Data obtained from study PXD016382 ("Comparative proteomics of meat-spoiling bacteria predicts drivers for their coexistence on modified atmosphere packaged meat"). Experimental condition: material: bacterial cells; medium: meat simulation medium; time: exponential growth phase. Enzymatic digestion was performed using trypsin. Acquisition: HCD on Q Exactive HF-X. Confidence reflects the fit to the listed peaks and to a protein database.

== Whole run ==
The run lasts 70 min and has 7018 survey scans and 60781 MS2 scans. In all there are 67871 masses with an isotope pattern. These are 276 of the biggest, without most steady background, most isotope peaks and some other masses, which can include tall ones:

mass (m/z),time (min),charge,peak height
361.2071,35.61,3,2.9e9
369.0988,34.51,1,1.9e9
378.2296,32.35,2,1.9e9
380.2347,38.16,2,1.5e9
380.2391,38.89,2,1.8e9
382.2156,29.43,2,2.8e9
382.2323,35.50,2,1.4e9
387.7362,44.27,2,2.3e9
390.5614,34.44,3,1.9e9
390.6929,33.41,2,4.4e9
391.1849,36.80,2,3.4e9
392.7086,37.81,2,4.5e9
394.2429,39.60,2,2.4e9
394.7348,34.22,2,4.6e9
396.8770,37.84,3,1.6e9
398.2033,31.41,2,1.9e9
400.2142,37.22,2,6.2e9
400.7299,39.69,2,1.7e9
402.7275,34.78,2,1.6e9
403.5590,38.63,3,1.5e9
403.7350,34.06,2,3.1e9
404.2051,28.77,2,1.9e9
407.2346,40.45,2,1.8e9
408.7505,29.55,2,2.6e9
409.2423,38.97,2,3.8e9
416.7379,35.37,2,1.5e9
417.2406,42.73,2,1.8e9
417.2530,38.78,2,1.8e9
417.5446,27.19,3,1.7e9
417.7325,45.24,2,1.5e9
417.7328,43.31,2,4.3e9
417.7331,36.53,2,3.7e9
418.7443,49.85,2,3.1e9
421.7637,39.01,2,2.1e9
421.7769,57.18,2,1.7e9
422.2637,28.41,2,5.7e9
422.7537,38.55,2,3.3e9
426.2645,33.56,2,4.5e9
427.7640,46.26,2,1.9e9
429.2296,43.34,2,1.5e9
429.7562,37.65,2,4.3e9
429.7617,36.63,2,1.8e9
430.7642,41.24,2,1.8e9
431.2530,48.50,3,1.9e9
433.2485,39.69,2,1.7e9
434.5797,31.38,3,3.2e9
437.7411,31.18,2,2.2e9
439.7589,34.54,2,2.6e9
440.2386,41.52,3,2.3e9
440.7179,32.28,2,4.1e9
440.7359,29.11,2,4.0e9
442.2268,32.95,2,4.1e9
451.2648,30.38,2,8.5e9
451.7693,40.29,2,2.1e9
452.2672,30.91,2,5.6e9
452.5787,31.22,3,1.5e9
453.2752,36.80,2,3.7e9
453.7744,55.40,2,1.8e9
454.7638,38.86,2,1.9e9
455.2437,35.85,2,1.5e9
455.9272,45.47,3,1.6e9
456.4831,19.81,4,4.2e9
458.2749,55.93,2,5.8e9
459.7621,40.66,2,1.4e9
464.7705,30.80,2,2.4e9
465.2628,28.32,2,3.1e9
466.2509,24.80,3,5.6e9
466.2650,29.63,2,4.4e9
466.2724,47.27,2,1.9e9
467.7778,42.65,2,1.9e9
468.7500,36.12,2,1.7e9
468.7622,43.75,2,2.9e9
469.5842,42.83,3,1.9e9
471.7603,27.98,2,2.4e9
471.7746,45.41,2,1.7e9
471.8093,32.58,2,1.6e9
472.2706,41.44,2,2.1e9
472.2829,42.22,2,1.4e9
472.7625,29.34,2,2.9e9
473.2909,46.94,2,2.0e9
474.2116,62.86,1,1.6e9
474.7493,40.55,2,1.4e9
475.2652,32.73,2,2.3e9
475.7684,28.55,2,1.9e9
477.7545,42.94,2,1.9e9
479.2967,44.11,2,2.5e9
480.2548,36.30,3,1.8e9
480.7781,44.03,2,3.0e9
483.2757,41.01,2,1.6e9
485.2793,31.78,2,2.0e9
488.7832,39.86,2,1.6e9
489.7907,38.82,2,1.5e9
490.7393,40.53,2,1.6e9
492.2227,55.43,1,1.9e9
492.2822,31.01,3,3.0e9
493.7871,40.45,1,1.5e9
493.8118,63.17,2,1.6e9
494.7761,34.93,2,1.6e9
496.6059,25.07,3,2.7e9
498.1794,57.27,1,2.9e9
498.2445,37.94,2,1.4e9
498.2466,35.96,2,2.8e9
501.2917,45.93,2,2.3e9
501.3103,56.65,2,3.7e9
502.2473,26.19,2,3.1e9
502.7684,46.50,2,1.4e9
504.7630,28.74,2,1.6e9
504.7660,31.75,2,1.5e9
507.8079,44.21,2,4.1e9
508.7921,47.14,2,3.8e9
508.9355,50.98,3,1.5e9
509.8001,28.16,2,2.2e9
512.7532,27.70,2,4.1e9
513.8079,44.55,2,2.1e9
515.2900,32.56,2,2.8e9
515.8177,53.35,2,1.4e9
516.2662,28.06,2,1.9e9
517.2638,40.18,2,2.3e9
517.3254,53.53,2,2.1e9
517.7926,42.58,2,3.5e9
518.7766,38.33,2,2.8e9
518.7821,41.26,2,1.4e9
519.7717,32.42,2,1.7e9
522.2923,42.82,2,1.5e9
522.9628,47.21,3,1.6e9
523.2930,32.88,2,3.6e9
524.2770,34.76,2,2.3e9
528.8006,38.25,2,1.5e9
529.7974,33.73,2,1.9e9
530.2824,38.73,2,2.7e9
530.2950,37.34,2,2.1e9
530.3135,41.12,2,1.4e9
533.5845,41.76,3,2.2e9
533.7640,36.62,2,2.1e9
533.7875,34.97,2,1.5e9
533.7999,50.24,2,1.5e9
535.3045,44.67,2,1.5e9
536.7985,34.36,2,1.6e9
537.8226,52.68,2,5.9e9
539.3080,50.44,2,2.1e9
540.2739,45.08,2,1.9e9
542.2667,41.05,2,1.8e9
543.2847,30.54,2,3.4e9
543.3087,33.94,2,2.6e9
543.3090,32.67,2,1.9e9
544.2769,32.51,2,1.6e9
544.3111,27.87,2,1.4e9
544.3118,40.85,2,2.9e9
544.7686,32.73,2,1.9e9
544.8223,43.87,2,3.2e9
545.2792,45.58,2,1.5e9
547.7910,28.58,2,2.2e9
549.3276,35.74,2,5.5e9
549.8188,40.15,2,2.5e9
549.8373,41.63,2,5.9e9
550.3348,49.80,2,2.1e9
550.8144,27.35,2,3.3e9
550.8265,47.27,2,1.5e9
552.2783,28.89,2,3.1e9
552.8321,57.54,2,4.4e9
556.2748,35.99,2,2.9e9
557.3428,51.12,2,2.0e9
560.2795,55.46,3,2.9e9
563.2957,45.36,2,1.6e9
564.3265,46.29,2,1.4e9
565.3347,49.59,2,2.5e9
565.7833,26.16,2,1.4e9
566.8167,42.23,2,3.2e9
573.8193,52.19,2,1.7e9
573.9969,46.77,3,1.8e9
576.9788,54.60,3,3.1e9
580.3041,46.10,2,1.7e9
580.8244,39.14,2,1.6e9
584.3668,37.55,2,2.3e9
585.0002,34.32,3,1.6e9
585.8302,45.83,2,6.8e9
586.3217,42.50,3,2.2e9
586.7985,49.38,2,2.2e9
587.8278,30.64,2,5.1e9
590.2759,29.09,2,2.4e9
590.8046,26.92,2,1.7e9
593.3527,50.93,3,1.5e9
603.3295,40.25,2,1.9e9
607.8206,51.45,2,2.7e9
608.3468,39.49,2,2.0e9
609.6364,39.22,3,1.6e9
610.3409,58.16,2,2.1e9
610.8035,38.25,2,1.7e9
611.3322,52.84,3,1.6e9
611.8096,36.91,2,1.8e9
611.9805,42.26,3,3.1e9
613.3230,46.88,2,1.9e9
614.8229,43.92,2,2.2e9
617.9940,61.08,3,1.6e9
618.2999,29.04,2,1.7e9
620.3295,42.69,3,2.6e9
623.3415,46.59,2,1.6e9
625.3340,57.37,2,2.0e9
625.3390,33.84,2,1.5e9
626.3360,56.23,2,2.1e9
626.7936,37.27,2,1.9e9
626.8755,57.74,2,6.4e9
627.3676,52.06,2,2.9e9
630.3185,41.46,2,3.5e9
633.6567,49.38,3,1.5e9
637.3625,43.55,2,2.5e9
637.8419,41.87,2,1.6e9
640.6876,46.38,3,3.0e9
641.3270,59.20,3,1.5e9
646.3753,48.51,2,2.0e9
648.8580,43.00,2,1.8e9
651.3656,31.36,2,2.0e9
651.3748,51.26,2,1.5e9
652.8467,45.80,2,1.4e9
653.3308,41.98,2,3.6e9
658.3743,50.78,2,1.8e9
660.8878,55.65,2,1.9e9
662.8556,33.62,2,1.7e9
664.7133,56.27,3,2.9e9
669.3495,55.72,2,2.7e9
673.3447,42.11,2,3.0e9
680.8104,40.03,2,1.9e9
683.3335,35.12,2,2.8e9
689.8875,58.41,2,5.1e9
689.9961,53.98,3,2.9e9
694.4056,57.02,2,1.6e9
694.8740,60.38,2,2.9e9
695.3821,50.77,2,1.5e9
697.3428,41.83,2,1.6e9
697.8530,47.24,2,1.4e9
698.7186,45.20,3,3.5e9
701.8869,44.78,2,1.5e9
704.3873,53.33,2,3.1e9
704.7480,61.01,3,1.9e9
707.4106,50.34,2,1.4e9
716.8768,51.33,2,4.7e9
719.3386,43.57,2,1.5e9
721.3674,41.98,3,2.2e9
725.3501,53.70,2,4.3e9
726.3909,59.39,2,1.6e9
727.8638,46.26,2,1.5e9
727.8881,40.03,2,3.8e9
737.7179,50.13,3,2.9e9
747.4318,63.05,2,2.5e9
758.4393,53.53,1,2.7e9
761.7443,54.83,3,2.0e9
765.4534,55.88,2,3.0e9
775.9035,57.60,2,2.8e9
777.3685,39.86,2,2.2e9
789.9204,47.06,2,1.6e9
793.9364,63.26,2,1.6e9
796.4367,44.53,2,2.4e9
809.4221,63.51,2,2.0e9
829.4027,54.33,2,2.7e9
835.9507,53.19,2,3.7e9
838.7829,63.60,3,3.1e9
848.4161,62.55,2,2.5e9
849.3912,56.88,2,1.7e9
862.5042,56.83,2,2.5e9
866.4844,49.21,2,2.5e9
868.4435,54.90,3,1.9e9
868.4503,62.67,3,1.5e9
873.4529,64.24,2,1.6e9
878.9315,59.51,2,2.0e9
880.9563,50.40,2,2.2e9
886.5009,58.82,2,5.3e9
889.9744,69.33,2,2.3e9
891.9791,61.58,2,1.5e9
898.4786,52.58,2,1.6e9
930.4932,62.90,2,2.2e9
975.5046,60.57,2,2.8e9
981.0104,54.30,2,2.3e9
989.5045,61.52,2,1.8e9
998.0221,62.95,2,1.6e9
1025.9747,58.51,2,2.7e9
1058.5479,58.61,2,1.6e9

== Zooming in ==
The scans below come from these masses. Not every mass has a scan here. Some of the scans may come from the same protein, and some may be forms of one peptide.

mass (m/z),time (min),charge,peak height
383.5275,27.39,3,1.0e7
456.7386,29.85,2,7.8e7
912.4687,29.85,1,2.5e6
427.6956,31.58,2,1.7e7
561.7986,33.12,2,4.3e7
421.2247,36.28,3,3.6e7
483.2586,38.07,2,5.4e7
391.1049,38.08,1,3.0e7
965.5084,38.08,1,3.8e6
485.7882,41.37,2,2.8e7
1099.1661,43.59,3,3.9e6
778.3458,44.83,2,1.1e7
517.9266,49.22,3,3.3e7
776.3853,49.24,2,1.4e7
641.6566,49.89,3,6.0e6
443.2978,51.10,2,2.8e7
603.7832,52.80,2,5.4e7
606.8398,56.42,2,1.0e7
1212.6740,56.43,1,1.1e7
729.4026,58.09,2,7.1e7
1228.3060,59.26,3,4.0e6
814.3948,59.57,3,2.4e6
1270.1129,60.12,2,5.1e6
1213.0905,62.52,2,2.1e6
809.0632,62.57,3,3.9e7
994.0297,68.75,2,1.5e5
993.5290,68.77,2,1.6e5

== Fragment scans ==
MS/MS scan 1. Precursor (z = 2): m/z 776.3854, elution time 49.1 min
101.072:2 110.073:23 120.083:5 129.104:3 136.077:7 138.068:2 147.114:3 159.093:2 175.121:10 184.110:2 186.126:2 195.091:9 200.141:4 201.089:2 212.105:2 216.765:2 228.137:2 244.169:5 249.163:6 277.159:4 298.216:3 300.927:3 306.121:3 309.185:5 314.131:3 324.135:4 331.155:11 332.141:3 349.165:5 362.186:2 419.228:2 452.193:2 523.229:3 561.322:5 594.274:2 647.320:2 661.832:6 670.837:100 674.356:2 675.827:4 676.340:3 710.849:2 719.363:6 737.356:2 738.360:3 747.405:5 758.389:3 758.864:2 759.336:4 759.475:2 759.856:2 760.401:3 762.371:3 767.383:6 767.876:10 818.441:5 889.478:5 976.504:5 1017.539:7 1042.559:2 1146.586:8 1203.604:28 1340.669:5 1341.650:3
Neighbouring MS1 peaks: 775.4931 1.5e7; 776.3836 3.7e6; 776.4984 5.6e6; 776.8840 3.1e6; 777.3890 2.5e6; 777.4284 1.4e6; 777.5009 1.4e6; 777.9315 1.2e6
Peptide candidates:
- NPHGEQAAWSWLR (99%)
From: Aminopeptidase (KII88_07135, A0AB35G084)
Fragment matches:
101.072,immonium Q
110.073,immonium H
159.093,immonium W
175.121,y1
184.110,a2
195.091,internal HG
212.105,b2
306.121,internal HGE-H2O
324.135,internal HGE
331.155,b3-H2O
332.141,b3-NH3
349.165,b3
452.193,internal HGEQ
561.322,y4
661.832,y11-H2O²⁺
670.837,y11²⁺
710.849,y12-NH3²⁺
719.363,y12²⁺
747.405,y5
767.383,p-H2O²⁺
767.876,p-NH3²⁺
818.441,y6
889.478,y7
1017.539,y8
1146.586,y9
1203.604,y10
1340.669,y11

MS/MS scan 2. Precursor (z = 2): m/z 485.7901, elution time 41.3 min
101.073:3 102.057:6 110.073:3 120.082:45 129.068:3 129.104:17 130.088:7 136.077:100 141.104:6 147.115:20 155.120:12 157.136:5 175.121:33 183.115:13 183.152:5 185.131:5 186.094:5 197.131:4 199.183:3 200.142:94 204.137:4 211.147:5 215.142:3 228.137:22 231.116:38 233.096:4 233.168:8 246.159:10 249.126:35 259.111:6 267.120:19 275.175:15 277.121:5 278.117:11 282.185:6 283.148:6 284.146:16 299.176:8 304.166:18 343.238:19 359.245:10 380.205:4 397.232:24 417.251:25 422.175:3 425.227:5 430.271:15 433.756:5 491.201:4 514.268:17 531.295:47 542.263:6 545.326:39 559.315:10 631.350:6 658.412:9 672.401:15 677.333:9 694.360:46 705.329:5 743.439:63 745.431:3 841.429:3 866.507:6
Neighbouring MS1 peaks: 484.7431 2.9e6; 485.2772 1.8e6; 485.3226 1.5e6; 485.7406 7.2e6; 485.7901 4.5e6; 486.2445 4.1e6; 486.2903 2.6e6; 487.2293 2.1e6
Peptide candidates:
- NIAIESPVK (99%)
From: HlyC/CorC family transporter (KII88_06405, A0AB35G0N2)
Fragment matches:
102.057,immonium E
129.104,y1-H2O
130.088,y1-NH3
147.115,y1
200.142,a2
228.137,b2
299.176,b3
343.238,y3
430.271,y4
559.315,y5
672.401,y6
743.439,y7

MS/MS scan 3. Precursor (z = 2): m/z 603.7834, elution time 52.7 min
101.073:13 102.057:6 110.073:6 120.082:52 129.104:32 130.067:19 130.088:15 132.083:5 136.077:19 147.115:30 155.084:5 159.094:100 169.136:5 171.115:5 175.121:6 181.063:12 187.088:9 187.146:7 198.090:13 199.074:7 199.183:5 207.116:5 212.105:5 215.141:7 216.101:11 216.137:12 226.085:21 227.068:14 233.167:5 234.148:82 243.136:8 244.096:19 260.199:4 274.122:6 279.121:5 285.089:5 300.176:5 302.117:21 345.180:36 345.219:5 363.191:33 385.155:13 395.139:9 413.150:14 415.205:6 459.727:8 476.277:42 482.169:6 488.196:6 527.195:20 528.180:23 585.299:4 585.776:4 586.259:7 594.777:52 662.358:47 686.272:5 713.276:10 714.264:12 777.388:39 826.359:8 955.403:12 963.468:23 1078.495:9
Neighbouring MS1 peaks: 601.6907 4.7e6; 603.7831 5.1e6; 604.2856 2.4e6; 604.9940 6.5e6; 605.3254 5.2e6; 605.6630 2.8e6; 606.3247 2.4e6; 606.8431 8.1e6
Peptide candidates:
- QDWDWLESK (99%)
From: Aminopeptidase (KII88_07135, A0AB35G084)
Fragment matches:
101.073,a1
102.057,immonium E
129.104,y1-H2O
130.088,y1-NH3
147.115,y1
159.094,immonium W
215.141,internal LE-CO
216.101,a2
216.137,y2-H2O
226.085,b2-H2O
227.068,b2-NH3
234.148,y2
243.136,internal LE
244.096,b2
274.122,internal DW-CO
300.176,internal WL
302.117,internal DW
345.180,y3-H2O
363.191,y3
413.150,b3-NH3
415.205,internal DWL
476.277,y4
488.196,internal WDW
527.195,b4-H2O
528.180,b4-NH3
594.777,p-H2O²⁺
662.358,y5
713.276,b5-H2O
714.264,b5-NH3
777.388,y6
826.359,b6-H2O
955.403,b7-H2O
963.468,y7
1078.495,y8

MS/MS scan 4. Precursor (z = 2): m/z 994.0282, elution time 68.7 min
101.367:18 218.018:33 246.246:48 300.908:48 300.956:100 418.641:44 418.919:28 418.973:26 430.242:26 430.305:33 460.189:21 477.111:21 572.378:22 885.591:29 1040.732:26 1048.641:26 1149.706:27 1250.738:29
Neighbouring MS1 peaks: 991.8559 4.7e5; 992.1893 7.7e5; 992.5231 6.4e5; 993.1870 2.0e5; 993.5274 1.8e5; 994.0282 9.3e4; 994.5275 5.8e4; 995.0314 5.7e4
Peptide candidates:
- VGGDMEFTTYITVAAGILK selected as M+1 (90%)
From: Aminopeptidase (KII88_07135, A0AB35G084)
Fragment matches:
430.305,y4
460.189,b5
572.378,y6
885.591,y9
1048.641,y10
1149.706,y11
1250.738,y12

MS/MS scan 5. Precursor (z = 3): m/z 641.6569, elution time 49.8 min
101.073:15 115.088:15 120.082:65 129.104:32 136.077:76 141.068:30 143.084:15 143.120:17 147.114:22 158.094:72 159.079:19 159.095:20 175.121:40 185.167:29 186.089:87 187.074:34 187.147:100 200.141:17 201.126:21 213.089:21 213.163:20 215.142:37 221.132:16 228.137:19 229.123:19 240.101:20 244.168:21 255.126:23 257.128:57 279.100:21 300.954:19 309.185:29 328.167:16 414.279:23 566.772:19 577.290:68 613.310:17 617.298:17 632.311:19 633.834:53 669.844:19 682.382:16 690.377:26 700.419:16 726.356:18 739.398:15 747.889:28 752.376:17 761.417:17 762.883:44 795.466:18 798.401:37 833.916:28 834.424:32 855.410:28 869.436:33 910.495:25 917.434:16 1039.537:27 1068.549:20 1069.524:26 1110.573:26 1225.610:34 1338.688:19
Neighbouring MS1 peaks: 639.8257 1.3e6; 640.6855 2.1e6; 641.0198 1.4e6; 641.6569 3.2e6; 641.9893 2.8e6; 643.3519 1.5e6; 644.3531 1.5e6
Peptide candidates:
- NAAAAGELDAEDLTFMKR (99%)
From: HlyC/CorC family transporter (KII88_06405, A0AB35G0N2)
Fragment matches:
120.082,immonium F
158.094,a2
175.121,y1
186.089,b2
240.101,b3-NH3
257.128,b3
328.167,b4
613.310,y10²⁺
669.844,y11²⁺
682.382,y5
762.883,y13²⁺
795.466,y6
798.401,y14²⁺
833.916,y15²⁺
834.424,y15²⁺ iso1
869.436,y16²⁺
910.495,y7
1039.537,y8
1110.573,y9
1225.610,y10
1338.688,y11

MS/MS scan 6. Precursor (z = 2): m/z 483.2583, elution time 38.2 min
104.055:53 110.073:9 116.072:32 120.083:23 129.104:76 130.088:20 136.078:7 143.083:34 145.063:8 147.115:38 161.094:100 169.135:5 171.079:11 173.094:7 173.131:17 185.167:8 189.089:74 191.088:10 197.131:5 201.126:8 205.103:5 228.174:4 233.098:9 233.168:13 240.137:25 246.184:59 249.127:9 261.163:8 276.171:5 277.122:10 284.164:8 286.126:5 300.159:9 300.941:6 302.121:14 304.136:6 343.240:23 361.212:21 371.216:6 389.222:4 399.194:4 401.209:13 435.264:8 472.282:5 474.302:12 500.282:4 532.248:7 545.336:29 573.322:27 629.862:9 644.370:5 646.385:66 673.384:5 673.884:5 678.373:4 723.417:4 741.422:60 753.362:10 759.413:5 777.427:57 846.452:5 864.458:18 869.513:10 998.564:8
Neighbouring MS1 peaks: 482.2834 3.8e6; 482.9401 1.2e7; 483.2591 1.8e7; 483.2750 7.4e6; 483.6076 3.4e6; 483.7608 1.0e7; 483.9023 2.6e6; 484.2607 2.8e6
Peptide candidates:
- TSMTAIDVK (99%)
From: HlyC/CorC family transporter (KII88_06405, A0AB35G0N2)
Fragment matches:
104.055,immonium M
129.104,y1-H2O
130.088,y1-NH3
147.115,y1
161.094,a2
171.079,b2-H2O
173.094,internal TA
189.089,b2
205.103,internal MT-CO
228.174,y2-H2O
233.098,internal MT
246.184,y2
286.126,internal MTA-H2O
300.159,internal AID
302.121,b3-H2O
304.136,internal MTA
361.212,y3
389.222,y7²⁺
401.209,internal TAID
474.302,y4
545.336,y5
646.385,y6
759.413,y7-H2O
777.427,y7
846.452,y8-H2O
864.458,y8

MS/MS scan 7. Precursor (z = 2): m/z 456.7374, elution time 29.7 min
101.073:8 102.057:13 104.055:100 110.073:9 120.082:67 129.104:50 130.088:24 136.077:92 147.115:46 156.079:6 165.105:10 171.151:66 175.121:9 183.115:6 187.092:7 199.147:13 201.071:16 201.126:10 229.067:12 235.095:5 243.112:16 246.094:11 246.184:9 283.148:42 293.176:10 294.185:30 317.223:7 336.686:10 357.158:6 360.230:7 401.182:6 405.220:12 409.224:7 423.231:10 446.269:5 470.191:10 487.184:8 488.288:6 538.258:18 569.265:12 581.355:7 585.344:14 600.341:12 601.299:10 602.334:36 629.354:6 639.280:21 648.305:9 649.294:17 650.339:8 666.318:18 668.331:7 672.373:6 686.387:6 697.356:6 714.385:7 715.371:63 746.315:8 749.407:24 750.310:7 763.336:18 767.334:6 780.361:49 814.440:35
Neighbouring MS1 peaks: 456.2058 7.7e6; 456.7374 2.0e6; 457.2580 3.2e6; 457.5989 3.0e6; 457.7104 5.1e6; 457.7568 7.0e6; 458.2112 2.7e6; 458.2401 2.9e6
Peptide candidates:
- YFNQNVK (99%)
From: HlyC/CorC family transporter (KII88_06405, A0AB35G0N2)
Fragment matches:
101.073,immonium Q
120.082,immonium F
129.104,y1-H2O
130.088,y1-NH3
136.077,immonium Y
147.115,y1
246.184,y2
283.148,a2
357.158,internal NQN
360.230,y3
488.288,y4
602.334,y5
749.407,y6

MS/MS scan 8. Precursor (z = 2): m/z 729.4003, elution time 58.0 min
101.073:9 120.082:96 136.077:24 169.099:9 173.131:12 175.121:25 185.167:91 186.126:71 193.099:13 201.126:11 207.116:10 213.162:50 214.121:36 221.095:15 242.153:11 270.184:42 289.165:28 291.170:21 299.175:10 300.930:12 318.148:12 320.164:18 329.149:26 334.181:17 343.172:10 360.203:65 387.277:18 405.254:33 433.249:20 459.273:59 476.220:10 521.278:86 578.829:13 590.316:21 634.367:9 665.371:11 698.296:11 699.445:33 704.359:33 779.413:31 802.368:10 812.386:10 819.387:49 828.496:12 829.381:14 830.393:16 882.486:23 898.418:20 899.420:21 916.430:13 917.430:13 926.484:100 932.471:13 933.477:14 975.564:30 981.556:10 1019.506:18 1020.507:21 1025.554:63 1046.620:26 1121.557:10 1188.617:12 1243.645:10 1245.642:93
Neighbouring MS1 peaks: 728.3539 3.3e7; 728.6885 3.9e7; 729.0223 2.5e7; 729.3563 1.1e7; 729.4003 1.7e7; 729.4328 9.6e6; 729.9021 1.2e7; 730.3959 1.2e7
Peptide candidates:
- VLGYVFNYDLVR (99%)
From: HlyC/CorC family transporter (KII88_06405, A0AB35G0N2)
Fragment matches:
120.082,immonium F
136.077,immonium Y
175.121,y1
185.167,a2
213.162,b2
270.184,b3
320.164,internal GYV
334.181,internal LGY
387.277,y3
405.254,a4
433.249,b4
665.371,y5
779.413,y6
926.484,y7
1025.554,y8
1188.617,y9
1245.642,y10
Looks chimeric with: LGIQAFEPVLVSGK, 2+, precursor 729.43. Ions: y3 291.170, y7 699.445, y8 828.496, y9 975.564

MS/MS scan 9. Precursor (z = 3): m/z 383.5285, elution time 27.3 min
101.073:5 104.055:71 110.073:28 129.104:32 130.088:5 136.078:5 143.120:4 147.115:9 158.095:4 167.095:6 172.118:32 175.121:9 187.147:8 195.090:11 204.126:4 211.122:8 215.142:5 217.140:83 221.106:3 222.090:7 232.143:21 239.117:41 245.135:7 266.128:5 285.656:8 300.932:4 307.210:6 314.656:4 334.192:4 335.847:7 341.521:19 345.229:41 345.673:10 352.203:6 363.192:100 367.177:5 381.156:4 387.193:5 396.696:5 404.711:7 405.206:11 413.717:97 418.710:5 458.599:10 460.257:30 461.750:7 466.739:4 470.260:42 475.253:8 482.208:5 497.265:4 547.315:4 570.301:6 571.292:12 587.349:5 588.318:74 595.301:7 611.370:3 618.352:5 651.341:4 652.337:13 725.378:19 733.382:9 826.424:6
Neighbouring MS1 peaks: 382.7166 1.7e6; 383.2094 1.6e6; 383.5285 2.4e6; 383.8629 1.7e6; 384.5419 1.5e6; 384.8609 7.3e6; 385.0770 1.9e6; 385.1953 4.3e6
Peptide candidates: unassigned

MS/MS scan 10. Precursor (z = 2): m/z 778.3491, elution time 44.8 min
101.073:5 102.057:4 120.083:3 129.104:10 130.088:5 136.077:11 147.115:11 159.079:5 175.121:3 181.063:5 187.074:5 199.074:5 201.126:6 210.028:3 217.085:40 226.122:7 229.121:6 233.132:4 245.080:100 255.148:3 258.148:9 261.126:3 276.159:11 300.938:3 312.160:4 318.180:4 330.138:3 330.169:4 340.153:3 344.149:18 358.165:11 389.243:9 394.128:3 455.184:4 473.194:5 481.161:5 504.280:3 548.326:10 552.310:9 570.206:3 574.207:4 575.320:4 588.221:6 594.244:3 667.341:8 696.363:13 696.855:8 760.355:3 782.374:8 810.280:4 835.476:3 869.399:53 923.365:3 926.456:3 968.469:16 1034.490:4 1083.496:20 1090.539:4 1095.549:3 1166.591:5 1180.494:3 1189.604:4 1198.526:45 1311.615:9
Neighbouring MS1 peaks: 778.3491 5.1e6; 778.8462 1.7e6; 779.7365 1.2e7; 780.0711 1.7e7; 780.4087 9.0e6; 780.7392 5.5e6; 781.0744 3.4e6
Peptide candidates:
- DEIDDVSDDYIEK (99%)
From: HlyC/CorC family transporter (KII88_06405, A0AB35G0N2)
Fragment matches:
102.057,immonium E
129.104,y1-H2O
130.088,y1-NH3
136.077,immonium Y
147.115,y1
201.126,internal ID-CO
217.085,a2
229.121,internal ID
245.080,b2
258.148,y2-H2O
276.159,y2
330.169,a3
340.153,b3-H2O
344.149,internal IDD
358.165,b3
389.243,y3
394.128,internal DDY
455.184,b4-H2O
473.194,b4
481.161,internal SDDY
552.310,y4
570.206,b5-H2O
588.221,b5
667.341,y5
869.399,y7
968.469,y8
1083.496,y9
1198.526,y10
1311.615,y11
Looks chimeric with: YPQAEDYIASVGNK, 2+, precursor 777.88. Ions: b2 261.126, y3 318.180, y5 504.280, y6 575.320, y10 1095.549

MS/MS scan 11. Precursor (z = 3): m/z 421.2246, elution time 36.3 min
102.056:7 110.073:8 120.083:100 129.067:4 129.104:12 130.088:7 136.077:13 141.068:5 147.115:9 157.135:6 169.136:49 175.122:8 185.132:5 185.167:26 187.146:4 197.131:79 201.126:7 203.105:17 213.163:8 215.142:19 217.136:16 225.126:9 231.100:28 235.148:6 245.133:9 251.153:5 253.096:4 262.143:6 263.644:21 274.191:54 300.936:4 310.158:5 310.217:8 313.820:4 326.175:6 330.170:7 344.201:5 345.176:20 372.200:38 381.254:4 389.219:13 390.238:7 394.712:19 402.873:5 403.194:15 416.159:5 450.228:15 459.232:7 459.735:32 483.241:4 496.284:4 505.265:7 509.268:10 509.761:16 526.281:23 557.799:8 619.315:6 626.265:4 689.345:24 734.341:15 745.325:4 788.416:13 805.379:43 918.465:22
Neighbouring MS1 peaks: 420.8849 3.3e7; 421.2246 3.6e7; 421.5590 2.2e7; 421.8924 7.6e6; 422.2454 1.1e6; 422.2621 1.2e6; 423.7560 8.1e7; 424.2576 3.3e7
Peptide candidates:
- FPVIADNDKDK (99%)
From: HlyC/CorC family transporter (KII88_06405, A0AB35G0N2)
Fragment matches:
120.083,immonium F
129.104,y1-H2O
130.088,y1-NH3
147.115,y1
217.136,a2
245.133,b2
262.143,y2
310.158,y5²⁺
310.217,internal PVI
344.201,b3
372.200,y10³⁺
381.254,internal PVIA
390.238,y3
403.194,y7²⁺
459.735,y8²⁺
496.284,internal PVIAD
505.265,y4
509.268,y9²⁺
557.799,y10²⁺
619.315,y5
734.341,y6
805.379,y7
918.465,y8
Looks chimeric with: ELTEVYHDVR, 3+, precursor 420.88. Ions: y1 175.122, y2 274.191, y3 389.219, y4 526.281, y5 689.345, y6 788.416

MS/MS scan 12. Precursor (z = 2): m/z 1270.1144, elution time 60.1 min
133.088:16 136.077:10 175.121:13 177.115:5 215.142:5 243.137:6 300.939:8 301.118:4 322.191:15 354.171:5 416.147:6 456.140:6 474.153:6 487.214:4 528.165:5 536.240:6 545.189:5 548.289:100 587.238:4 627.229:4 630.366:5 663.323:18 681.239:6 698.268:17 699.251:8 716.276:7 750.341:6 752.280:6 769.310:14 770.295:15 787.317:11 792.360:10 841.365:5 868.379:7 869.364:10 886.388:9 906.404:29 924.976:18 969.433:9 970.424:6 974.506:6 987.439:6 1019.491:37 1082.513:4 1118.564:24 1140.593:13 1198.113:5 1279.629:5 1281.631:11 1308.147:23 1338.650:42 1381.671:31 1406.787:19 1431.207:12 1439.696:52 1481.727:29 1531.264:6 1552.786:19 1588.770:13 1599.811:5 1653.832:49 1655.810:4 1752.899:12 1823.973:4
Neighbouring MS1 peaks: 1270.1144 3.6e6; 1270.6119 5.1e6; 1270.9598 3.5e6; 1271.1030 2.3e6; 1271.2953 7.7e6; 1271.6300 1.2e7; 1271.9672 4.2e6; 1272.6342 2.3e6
Peptide candidates:
- ELEDNDAVTLTGYVLNEDPEFR (99%)
From: HlyC/CorC family transporter (KII88_06405, A0AB35G0N2)
Fragment matches:
136.077,immonium Y
175.121,y1
215.142,a2
243.137,b2
301.118,internal NDA
322.191,y2
354.171,b3-H2O
416.147,internal DNDA
474.153,internal EDND
487.214,b4
548.289,y4
663.323,y5
698.268,b6-H2O
699.251,b6-NH3
716.276,b6
769.310,b7-H2O
770.295,b7-NH3
787.317,b7
792.360,y6
868.379,b8-H2O
869.364,b8-NH3
886.388,b8
906.404,y7
969.433,b9-H2O
987.439,b9
1019.491,y8
1082.513,b10-H2O
1118.564,y9
1281.631,y10
1338.650,y11
1439.696,y12
1552.786,y13
1653.832,y14
1752.899,y15

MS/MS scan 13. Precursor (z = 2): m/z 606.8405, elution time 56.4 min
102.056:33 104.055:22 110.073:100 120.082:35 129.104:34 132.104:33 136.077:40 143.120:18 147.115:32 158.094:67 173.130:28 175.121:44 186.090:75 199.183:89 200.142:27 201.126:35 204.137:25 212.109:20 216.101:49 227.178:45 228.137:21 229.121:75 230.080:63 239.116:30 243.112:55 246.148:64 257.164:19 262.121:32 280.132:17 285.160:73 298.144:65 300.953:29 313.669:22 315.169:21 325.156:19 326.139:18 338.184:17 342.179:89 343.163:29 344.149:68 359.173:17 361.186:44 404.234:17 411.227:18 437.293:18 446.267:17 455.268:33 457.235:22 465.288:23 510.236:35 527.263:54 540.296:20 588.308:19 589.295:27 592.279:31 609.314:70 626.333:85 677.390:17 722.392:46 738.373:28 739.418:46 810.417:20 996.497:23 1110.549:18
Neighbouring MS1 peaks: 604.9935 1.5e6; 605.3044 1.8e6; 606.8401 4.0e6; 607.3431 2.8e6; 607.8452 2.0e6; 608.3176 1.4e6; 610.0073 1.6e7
Peptide candidates:
- NAVNQVIIDNI (99%)
From: Aminopeptidase (KII88_07135, A0AB35G084)
Fragment matches:
132.104,y1
158.094,a2
186.090,b2
228.137,y2-H2O
229.121,y2-NH3
246.148,y2
257.164,a3
285.160,b3
342.179,internal VNQ
343.163,y3-H2O
344.149,y3-NH3
455.268,internal NQVI
457.235,y4-NH3
510.236,b5-NH3
527.263,b5
626.333,b6
722.392,b7-NH3
739.418,b7

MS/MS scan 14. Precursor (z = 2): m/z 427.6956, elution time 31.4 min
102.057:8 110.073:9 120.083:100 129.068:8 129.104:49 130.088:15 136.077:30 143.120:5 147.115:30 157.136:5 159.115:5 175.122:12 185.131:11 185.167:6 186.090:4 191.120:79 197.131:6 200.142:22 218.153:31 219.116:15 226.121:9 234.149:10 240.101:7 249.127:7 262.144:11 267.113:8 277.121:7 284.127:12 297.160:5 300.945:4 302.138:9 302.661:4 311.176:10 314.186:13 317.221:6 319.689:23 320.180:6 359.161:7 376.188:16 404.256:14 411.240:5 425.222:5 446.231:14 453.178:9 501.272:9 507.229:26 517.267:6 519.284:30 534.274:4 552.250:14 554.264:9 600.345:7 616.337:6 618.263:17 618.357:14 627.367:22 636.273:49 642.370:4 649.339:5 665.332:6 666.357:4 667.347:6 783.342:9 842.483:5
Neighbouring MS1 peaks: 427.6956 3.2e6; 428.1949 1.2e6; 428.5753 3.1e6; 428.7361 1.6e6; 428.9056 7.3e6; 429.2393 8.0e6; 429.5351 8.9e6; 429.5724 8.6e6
Peptide candidates:
- AFEMNDK (99%)
From: HlyC/CorC family transporter (KII88_06405, A0AB35G0N2)
Fragment matches:
102.057,immonium E
120.083,immonium F
129.104,y1-H2O
130.088,y1-NH3
147.115,y1
191.120,a2
219.116,b2
249.127,internal FE-CO
262.144,y2
277.121,internal FE
359.161,y3-NH3
376.188,y3
507.229,y4
618.263,y5-H2O
636.273,y5
783.342,y6
Looks chimeric with: HEGEVIVAPDSK, 3+, precursor 427.56. Ions: y2 234.149, b2 267.113, y4 446.231, b4 453.178, y5 517.267, b5 552.250, y6 616.337, b6 665.332

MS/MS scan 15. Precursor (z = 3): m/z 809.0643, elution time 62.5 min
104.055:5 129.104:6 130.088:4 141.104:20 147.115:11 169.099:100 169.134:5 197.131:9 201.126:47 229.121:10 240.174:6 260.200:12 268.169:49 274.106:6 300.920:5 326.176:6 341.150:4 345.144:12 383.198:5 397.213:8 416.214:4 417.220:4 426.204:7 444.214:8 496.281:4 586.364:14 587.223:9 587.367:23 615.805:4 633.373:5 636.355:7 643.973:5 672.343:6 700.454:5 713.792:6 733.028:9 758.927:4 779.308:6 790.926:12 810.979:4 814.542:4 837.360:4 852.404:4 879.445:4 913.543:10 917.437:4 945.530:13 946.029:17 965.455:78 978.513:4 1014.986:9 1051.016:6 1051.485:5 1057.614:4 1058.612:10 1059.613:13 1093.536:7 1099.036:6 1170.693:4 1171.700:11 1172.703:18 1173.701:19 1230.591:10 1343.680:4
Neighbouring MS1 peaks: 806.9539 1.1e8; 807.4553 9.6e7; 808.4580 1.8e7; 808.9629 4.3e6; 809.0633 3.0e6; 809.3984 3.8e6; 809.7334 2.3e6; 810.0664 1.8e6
Peptide candidates:
- DIPAVPENMDLHDVMDEMIIK (99%)
From: HlyC/CorC family transporter (KII88_06405, A0AB35G0N2)
Fragment matches:
104.055,immonium M
129.104,y1-H2O
130.088,y1-NH3
147.115,y1
201.126,a2
229.121,b2
260.200,y2
268.169,internal PAV
326.176,b3
341.150,internal PEN
397.213,b4
496.281,b5
587.223,internal PENMD
615.805,y10²⁺
633.373,y5
672.343,y11²⁺
733.028,y19³⁺
852.404,y14²⁺
879.445,y7
965.455,y16²⁺
978.513,y8
1014.986,y17²⁺
1093.536,y9
1099.036,y19²⁺
1343.680,y11

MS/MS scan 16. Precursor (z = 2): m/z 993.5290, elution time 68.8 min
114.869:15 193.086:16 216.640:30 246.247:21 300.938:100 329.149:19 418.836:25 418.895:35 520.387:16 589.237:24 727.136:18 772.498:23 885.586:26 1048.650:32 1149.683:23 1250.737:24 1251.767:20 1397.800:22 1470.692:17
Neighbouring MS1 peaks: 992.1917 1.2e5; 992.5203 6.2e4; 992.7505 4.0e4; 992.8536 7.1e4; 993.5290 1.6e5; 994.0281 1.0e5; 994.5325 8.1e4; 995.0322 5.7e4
Peptide candidates:
- VGGDMEFTTYITVAAGILK (90%)
From: Aminopeptidase (KII88_07135, A0AB35G084)
Fragment matches:
329.149,b4
589.237,b6
772.498,y8
885.586,y9
1048.650,y10
1149.683,y11
1250.737,y12
1397.800,y13

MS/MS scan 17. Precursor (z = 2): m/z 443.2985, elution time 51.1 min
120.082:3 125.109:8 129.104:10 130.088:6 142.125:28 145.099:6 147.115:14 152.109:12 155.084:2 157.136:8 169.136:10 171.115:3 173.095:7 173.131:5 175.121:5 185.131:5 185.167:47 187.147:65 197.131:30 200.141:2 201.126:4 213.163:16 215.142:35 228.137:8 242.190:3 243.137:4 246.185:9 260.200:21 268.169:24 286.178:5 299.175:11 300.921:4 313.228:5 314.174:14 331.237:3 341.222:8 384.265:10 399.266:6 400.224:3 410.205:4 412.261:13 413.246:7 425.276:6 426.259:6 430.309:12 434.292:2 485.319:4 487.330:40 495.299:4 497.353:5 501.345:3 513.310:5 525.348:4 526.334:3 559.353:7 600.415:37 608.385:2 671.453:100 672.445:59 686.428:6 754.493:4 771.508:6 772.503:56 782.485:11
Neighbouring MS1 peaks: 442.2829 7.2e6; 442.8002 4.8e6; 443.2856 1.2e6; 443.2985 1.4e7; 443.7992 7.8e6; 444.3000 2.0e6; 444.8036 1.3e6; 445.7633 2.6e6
Peptide candidates:
- ITAVAGILK (65%)
- ITVAAGILK (10%)
The order of two neighbouring residues is in doubt.
Fragment matches (first sequence):
129.104,y1-H2O
130.088,y1-NH3
145.099,internal TA-CO
147.115,y1
155.084,internal TA-H2O
171.115,internal AV
173.095,internal TA
187.147,a2
197.131,b2-H2O
215.142,b2
228.137,internal VAG
242.190,y2-H2O
260.200,y2
268.169,b3-H2O
286.178,b3
299.175,internal AVAG
341.222,internal VAGI
430.309,y4
434.292,p-H2O²⁺
495.299,b6-H2O
501.345,y5
513.310,b6
600.415,y6
608.385,b7-H2O
671.453,y7
754.493,y8-H2O
772.503,y8

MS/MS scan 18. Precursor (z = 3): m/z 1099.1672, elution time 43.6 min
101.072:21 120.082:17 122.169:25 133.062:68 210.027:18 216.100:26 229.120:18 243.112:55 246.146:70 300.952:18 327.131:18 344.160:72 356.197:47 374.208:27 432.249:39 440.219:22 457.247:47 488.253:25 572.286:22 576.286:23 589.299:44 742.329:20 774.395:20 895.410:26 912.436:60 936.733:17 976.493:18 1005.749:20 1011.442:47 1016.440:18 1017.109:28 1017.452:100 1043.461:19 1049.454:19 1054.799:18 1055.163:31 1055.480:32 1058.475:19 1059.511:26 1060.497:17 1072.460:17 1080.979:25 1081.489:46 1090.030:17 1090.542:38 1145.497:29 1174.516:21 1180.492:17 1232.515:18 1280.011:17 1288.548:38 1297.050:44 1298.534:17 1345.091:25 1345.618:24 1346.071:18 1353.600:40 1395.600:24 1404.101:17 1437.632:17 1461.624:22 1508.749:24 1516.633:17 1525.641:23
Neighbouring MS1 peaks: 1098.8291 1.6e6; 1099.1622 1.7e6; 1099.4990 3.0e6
Peptide candidates:
- QDRNNNGIFDEDENKQNEESSEITNQLN selected as M+1 (98%)
From: HlyC/CorC family transporter (KII88_06405, A0AB35G0N2)
Fragment matches:
101.072,a1
120.082,immonium F
133.062,y1
216.100,a2
229.120,y2-NH3
243.112,internal QN
246.146,y2
344.160,internal TNQ
356.197,y3-H2O
374.208,y3
457.247,internal ITNQ
488.253,y4
589.299,y5
742.329,b6
895.410,b8-NH3
912.436,b8
1016.440,b17²⁺
1059.511,b9
1072.460,b18-NH3²⁺
1080.979,b18²⁺
1081.489,b18²⁺ iso1
1145.497,b19²⁺
1174.516,b10
1180.492,b20-NH3²⁺
1232.515,b21²⁺
1288.548,b22-NH3²⁺
1297.050,b22²⁺
1345.091,b23-NH3²⁺
1353.600,b23²⁺
1395.600,b24-NH3²⁺
1404.101,b24²⁺
1516.633,b26-NH3²⁺

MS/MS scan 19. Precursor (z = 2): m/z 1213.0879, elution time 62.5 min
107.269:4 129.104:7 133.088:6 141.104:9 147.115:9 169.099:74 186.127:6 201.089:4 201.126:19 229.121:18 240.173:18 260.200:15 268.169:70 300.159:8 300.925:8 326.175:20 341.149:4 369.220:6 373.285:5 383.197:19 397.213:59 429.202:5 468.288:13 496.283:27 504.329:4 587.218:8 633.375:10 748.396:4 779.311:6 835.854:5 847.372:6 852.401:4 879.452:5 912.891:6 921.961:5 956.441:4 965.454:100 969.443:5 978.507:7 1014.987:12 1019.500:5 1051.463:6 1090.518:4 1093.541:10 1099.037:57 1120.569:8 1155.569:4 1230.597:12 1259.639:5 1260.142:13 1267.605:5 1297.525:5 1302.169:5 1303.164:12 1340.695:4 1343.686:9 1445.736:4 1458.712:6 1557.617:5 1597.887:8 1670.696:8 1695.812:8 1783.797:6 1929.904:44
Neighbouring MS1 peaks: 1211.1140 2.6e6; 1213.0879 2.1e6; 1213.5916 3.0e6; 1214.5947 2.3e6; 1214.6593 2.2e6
Same neutral mass as scan 15, in a different charge state and at about the same time. Recurring here: that scan's y5, y8, y9, y11, y14²⁺, y16²⁺, y17²⁺ and y19²⁺.
Peptide candidates:
- DIPAVPENMDLHDVMDEMIIK (99%)
From: HlyC/CorC family transporter (KII88_06405, A0AB35G0N2)
Fragment matches:
129.104,y1-H2O
141.104,internal PA-CO
147.115,y1
169.099,internal PA
201.126,a2
229.121,b2
260.200,y2
268.169,internal PAV
326.175,b3
341.149,internal PEN
369.220,a4
373.285,y3
397.213,b4
468.288,a5
496.283,b5
504.329,y4
587.218,internal PENMD
633.375,y5
748.396,y6
852.401,y14²⁺
956.441,y16-H2O²⁺
965.454,y16²⁺
978.507,y8
1014.987,y17²⁺
1090.518,y19-NH3²⁺
1093.541,y9
1099.037,y19²⁺
1155.569,y20²⁺
1230.597,y10
1343.686,y11
1458.712,y12
1929.904,y16

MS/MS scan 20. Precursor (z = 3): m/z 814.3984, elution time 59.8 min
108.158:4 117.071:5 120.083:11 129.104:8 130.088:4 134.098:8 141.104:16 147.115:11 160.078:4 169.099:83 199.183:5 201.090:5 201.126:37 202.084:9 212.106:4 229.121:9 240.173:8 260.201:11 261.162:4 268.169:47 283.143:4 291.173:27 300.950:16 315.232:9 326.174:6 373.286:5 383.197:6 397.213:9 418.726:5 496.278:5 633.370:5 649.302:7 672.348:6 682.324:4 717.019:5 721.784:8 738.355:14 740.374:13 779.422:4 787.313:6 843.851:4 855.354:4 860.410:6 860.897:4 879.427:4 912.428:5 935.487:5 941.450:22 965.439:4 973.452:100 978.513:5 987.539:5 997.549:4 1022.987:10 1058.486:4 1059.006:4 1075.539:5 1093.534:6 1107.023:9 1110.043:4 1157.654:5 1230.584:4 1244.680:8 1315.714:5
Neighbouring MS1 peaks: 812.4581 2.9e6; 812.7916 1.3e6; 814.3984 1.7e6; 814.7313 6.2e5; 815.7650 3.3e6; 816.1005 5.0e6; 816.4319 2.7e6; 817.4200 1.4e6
Relative to scan 15, this peptide measures about 16.00 Da heavier. Recurring here: scan 15's b5, y1, y2, y5, y7, y8, y9 and y11²⁺. Shifted by that mass, divided by the ion's charge: that scan's y14²⁺ to 860.410, y16²⁺ to 973.452, y17²⁺ to 1022.987, y19²⁺ to 1107.023, y19³⁺ to 738.355.
Peptide candidates:
- DIPAVPENM[Oxidation]DLHDVMDEMIIK (99%)
From: HlyC/CorC family transporter (KII88_06405, A0AB35G0N2)
Fragment matches:
129.104,y1-H2O
130.088,y1-NH3
147.115,y1
201.126,a2
229.121,b2
260.201,y2
268.169,internal PAV
326.174,b3
373.286,y3
397.213,b4
496.278,b5
633.370,y5
672.348,y11²⁺
738.355,y19³⁺
860.410,y14²⁺
879.427,y7
941.450,y16-CH4SO²⁺
965.439,b9-H2O
973.452,y16²⁺
978.513,y8
1022.987,y17²⁺
1058.486,y18²⁺
1075.539,y9-H2O
1093.534,y9
1107.023,y19²⁺
1230.584,y10

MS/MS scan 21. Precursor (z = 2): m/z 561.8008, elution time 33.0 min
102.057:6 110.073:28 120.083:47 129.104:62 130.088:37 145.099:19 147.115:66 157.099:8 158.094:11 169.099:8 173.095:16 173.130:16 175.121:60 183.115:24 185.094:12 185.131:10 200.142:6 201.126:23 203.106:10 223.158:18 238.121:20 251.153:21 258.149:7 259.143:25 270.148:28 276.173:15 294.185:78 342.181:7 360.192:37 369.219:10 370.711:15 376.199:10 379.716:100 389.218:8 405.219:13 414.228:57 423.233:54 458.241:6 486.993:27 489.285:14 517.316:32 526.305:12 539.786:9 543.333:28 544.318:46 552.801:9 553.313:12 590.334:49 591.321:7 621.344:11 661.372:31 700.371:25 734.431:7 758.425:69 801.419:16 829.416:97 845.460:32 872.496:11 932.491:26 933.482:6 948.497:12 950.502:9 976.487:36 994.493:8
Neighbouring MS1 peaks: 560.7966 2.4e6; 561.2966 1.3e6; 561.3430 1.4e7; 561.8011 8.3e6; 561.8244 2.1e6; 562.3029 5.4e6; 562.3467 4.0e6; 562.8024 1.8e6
Peptide candidates:
- TAERLEEFK (99%)
From: Aminopeptidase (KII88_07135, A0AB35G084)
Fragment matches:
102.057,immonium E
120.083,immonium F
129.104,y1-H2O
130.088,y1-NH3
145.099,a2
147.115,y1
173.095,b2
276.173,y2-H2O
294.185,y2
405.219,y3-H2O
423.233,y3
458.241,b4
553.313,b5-H2O
700.371,b6
801.419,a7
829.416,b7
932.491,y7-H2O
933.482,y7-NH3
948.497,a8
950.502,y7
976.487,b8
Looks chimeric with: HLQELINQK, 2+, precursor 561.83. Ions: b2 251.153, y3 389.218, b5 621.344, b6 734.431, y7 872.496

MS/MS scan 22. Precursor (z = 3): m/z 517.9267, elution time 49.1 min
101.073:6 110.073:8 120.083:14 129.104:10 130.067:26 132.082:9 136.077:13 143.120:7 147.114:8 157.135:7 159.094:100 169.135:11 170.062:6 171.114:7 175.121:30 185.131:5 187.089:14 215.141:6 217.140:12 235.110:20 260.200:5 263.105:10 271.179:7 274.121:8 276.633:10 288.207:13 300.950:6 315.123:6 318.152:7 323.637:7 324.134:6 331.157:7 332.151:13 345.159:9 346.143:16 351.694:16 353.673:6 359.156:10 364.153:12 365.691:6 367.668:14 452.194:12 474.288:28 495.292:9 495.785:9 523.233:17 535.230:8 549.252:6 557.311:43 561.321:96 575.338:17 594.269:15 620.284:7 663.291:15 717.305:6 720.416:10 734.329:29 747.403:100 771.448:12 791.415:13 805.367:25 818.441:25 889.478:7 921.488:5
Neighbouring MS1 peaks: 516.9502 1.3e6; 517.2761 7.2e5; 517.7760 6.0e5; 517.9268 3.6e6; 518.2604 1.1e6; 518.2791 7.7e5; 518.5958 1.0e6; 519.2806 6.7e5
Same neutral mass as scan 1, in a different charge state and at about the same time. The peaks in common include scan 1's y1, y4, y5, y6 and y7.
Peptide candidates:
- NPHGEQAAWSWLR (99%)
From: Aminopeptidase (KII88_07135, A0AB35G084)
Fragment matches:
101.073,immonium Q
110.073,immonium H
159.094,immonium W
175.121,y1
271.179,y2-NH3
274.121,internal WS
288.207,y2
323.637,b6-NH3²⁺
324.134,internal HGE
331.157,b3-H2O
332.151,b6²⁺
345.159,internal AWS
359.156,b7-NH3²⁺
365.691,y5-NH3²⁺
367.668,b7²⁺
452.194,internal HGEQ
474.288,y3
535.230,b5
549.252,internal PHGEQ
561.321,y4
620.284,internal PHGEQA
663.291,b6
717.305,b7-NH3
734.329,b7
747.403,y5
805.367,b8
818.441,y6
889.478,y7

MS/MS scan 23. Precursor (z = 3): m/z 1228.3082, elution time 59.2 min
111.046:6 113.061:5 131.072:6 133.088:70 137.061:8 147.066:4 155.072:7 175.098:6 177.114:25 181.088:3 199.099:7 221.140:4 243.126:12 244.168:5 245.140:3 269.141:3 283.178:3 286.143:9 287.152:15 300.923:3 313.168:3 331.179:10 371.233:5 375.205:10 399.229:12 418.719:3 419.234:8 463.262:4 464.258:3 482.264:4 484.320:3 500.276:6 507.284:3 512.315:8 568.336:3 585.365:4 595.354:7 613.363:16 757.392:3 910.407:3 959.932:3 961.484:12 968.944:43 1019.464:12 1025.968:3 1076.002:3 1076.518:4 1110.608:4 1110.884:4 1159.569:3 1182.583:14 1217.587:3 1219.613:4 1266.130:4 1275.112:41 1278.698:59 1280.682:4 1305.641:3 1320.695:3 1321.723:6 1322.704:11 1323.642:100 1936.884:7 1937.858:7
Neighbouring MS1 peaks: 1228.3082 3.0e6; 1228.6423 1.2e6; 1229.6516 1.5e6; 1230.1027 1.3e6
Peptide candidates: unassigned

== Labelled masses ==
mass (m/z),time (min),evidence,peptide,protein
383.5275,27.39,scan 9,unlabelled,-
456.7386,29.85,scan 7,YFNQNVK,HlyC/CorC family transporter (A0AB35G0N2)
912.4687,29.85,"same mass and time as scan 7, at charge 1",YFNQNVK,HlyC/CorC family transporter (A0AB35G0N2)
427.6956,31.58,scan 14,AFEMNDK,HlyC/CorC family transporter (A0AB35G0N2)
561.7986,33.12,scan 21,TAERLEEFK,Aminopeptidase (A0AB35G084)
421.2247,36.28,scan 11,FPVIADNDKDK,HlyC/CorC family transporter (A0AB35G0N2)
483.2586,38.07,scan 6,TSMTAIDVK,HlyC/CorC family transporter (A0AB35G0N2)
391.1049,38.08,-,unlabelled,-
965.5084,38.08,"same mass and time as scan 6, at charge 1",TSMTAIDVK,HlyC/CorC family transporter (A0AB35G0N2)
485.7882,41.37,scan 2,NIAIESPVK,HlyC/CorC family transporter (A0AB35G0N2)
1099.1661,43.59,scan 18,QDRNNNGIFDEDENKQNEESSEITNQLN selected as M+1,HlyC/CorC family transporter (A0AB35G0N2)
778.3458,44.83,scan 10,DEIDDVSDDYIEK,HlyC/CorC family transporter (A0AB35G0N2)
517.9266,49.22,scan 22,NPHGEQAAWSWLR,Aminopeptidase (A0AB35G084)
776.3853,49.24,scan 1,NPHGEQAAWSWLR,Aminopeptidase (A0AB35G084)
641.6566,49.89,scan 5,NAAAAGELDAEDLTFMKR,HlyC/CorC family transporter (A0AB35G0N2)
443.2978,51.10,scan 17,ITAVAGILK (uncertain),-
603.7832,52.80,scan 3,QDWDWLESK,Aminopeptidase (A0AB35G084)
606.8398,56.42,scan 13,NAVNQVIIDNI,Aminopeptidase (A0AB35G084)
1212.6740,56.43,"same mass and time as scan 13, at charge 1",NAVNQVIIDNI,Aminopeptidase (A0AB35G084)
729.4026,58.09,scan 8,VLGYVFNYDLVR,HlyC/CorC family transporter (A0AB35G0N2)
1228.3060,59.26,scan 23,unlabelled,-
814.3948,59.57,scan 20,DIPAVPENM[Oxidation]DLHDVMDEMIIK,HlyC/CorC family transporter (A0AB35G0N2)
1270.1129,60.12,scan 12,ELEDNDAVTLTGYVLNEDPEFR,HlyC/CorC family transporter (A0AB35G0N2)
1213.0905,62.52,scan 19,DIPAVPENMDLHDVMDEMIIK,HlyC/CorC family transporter (A0AB35G0N2)
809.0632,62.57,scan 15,DIPAVPENMDLHDVMDEMIIK,HlyC/CorC family transporter (A0AB35G0N2)
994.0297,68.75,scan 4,VGGDMEFTTYITVAAGILK selected as M+1,Aminopeptidase (A0AB35G084)
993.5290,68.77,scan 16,VGGDMEFTTYITVAAGILK,Aminopeptidase (A0AB35G084)

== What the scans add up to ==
- Scans 1, 3, 4, 13, 16, 21 and 22: 5 peptides of Aminopeptidase (KII88_07135, A0AB35G084). These scans cover residues 749-798 and 833-843 of its 843 residues.
- Scans 2, 5, 6, 7, 8, 10, 11, 12, 14, 15, 18, 19 and 20: 11 peptides of HlyC/CorC family transporter (KII88_06405, A0AB35G0N2). These scans cover residues 130-138, 194-218, 228-236, 254-276, 292-312, 345-357, 377-405 and 440-467 of its 467 residues.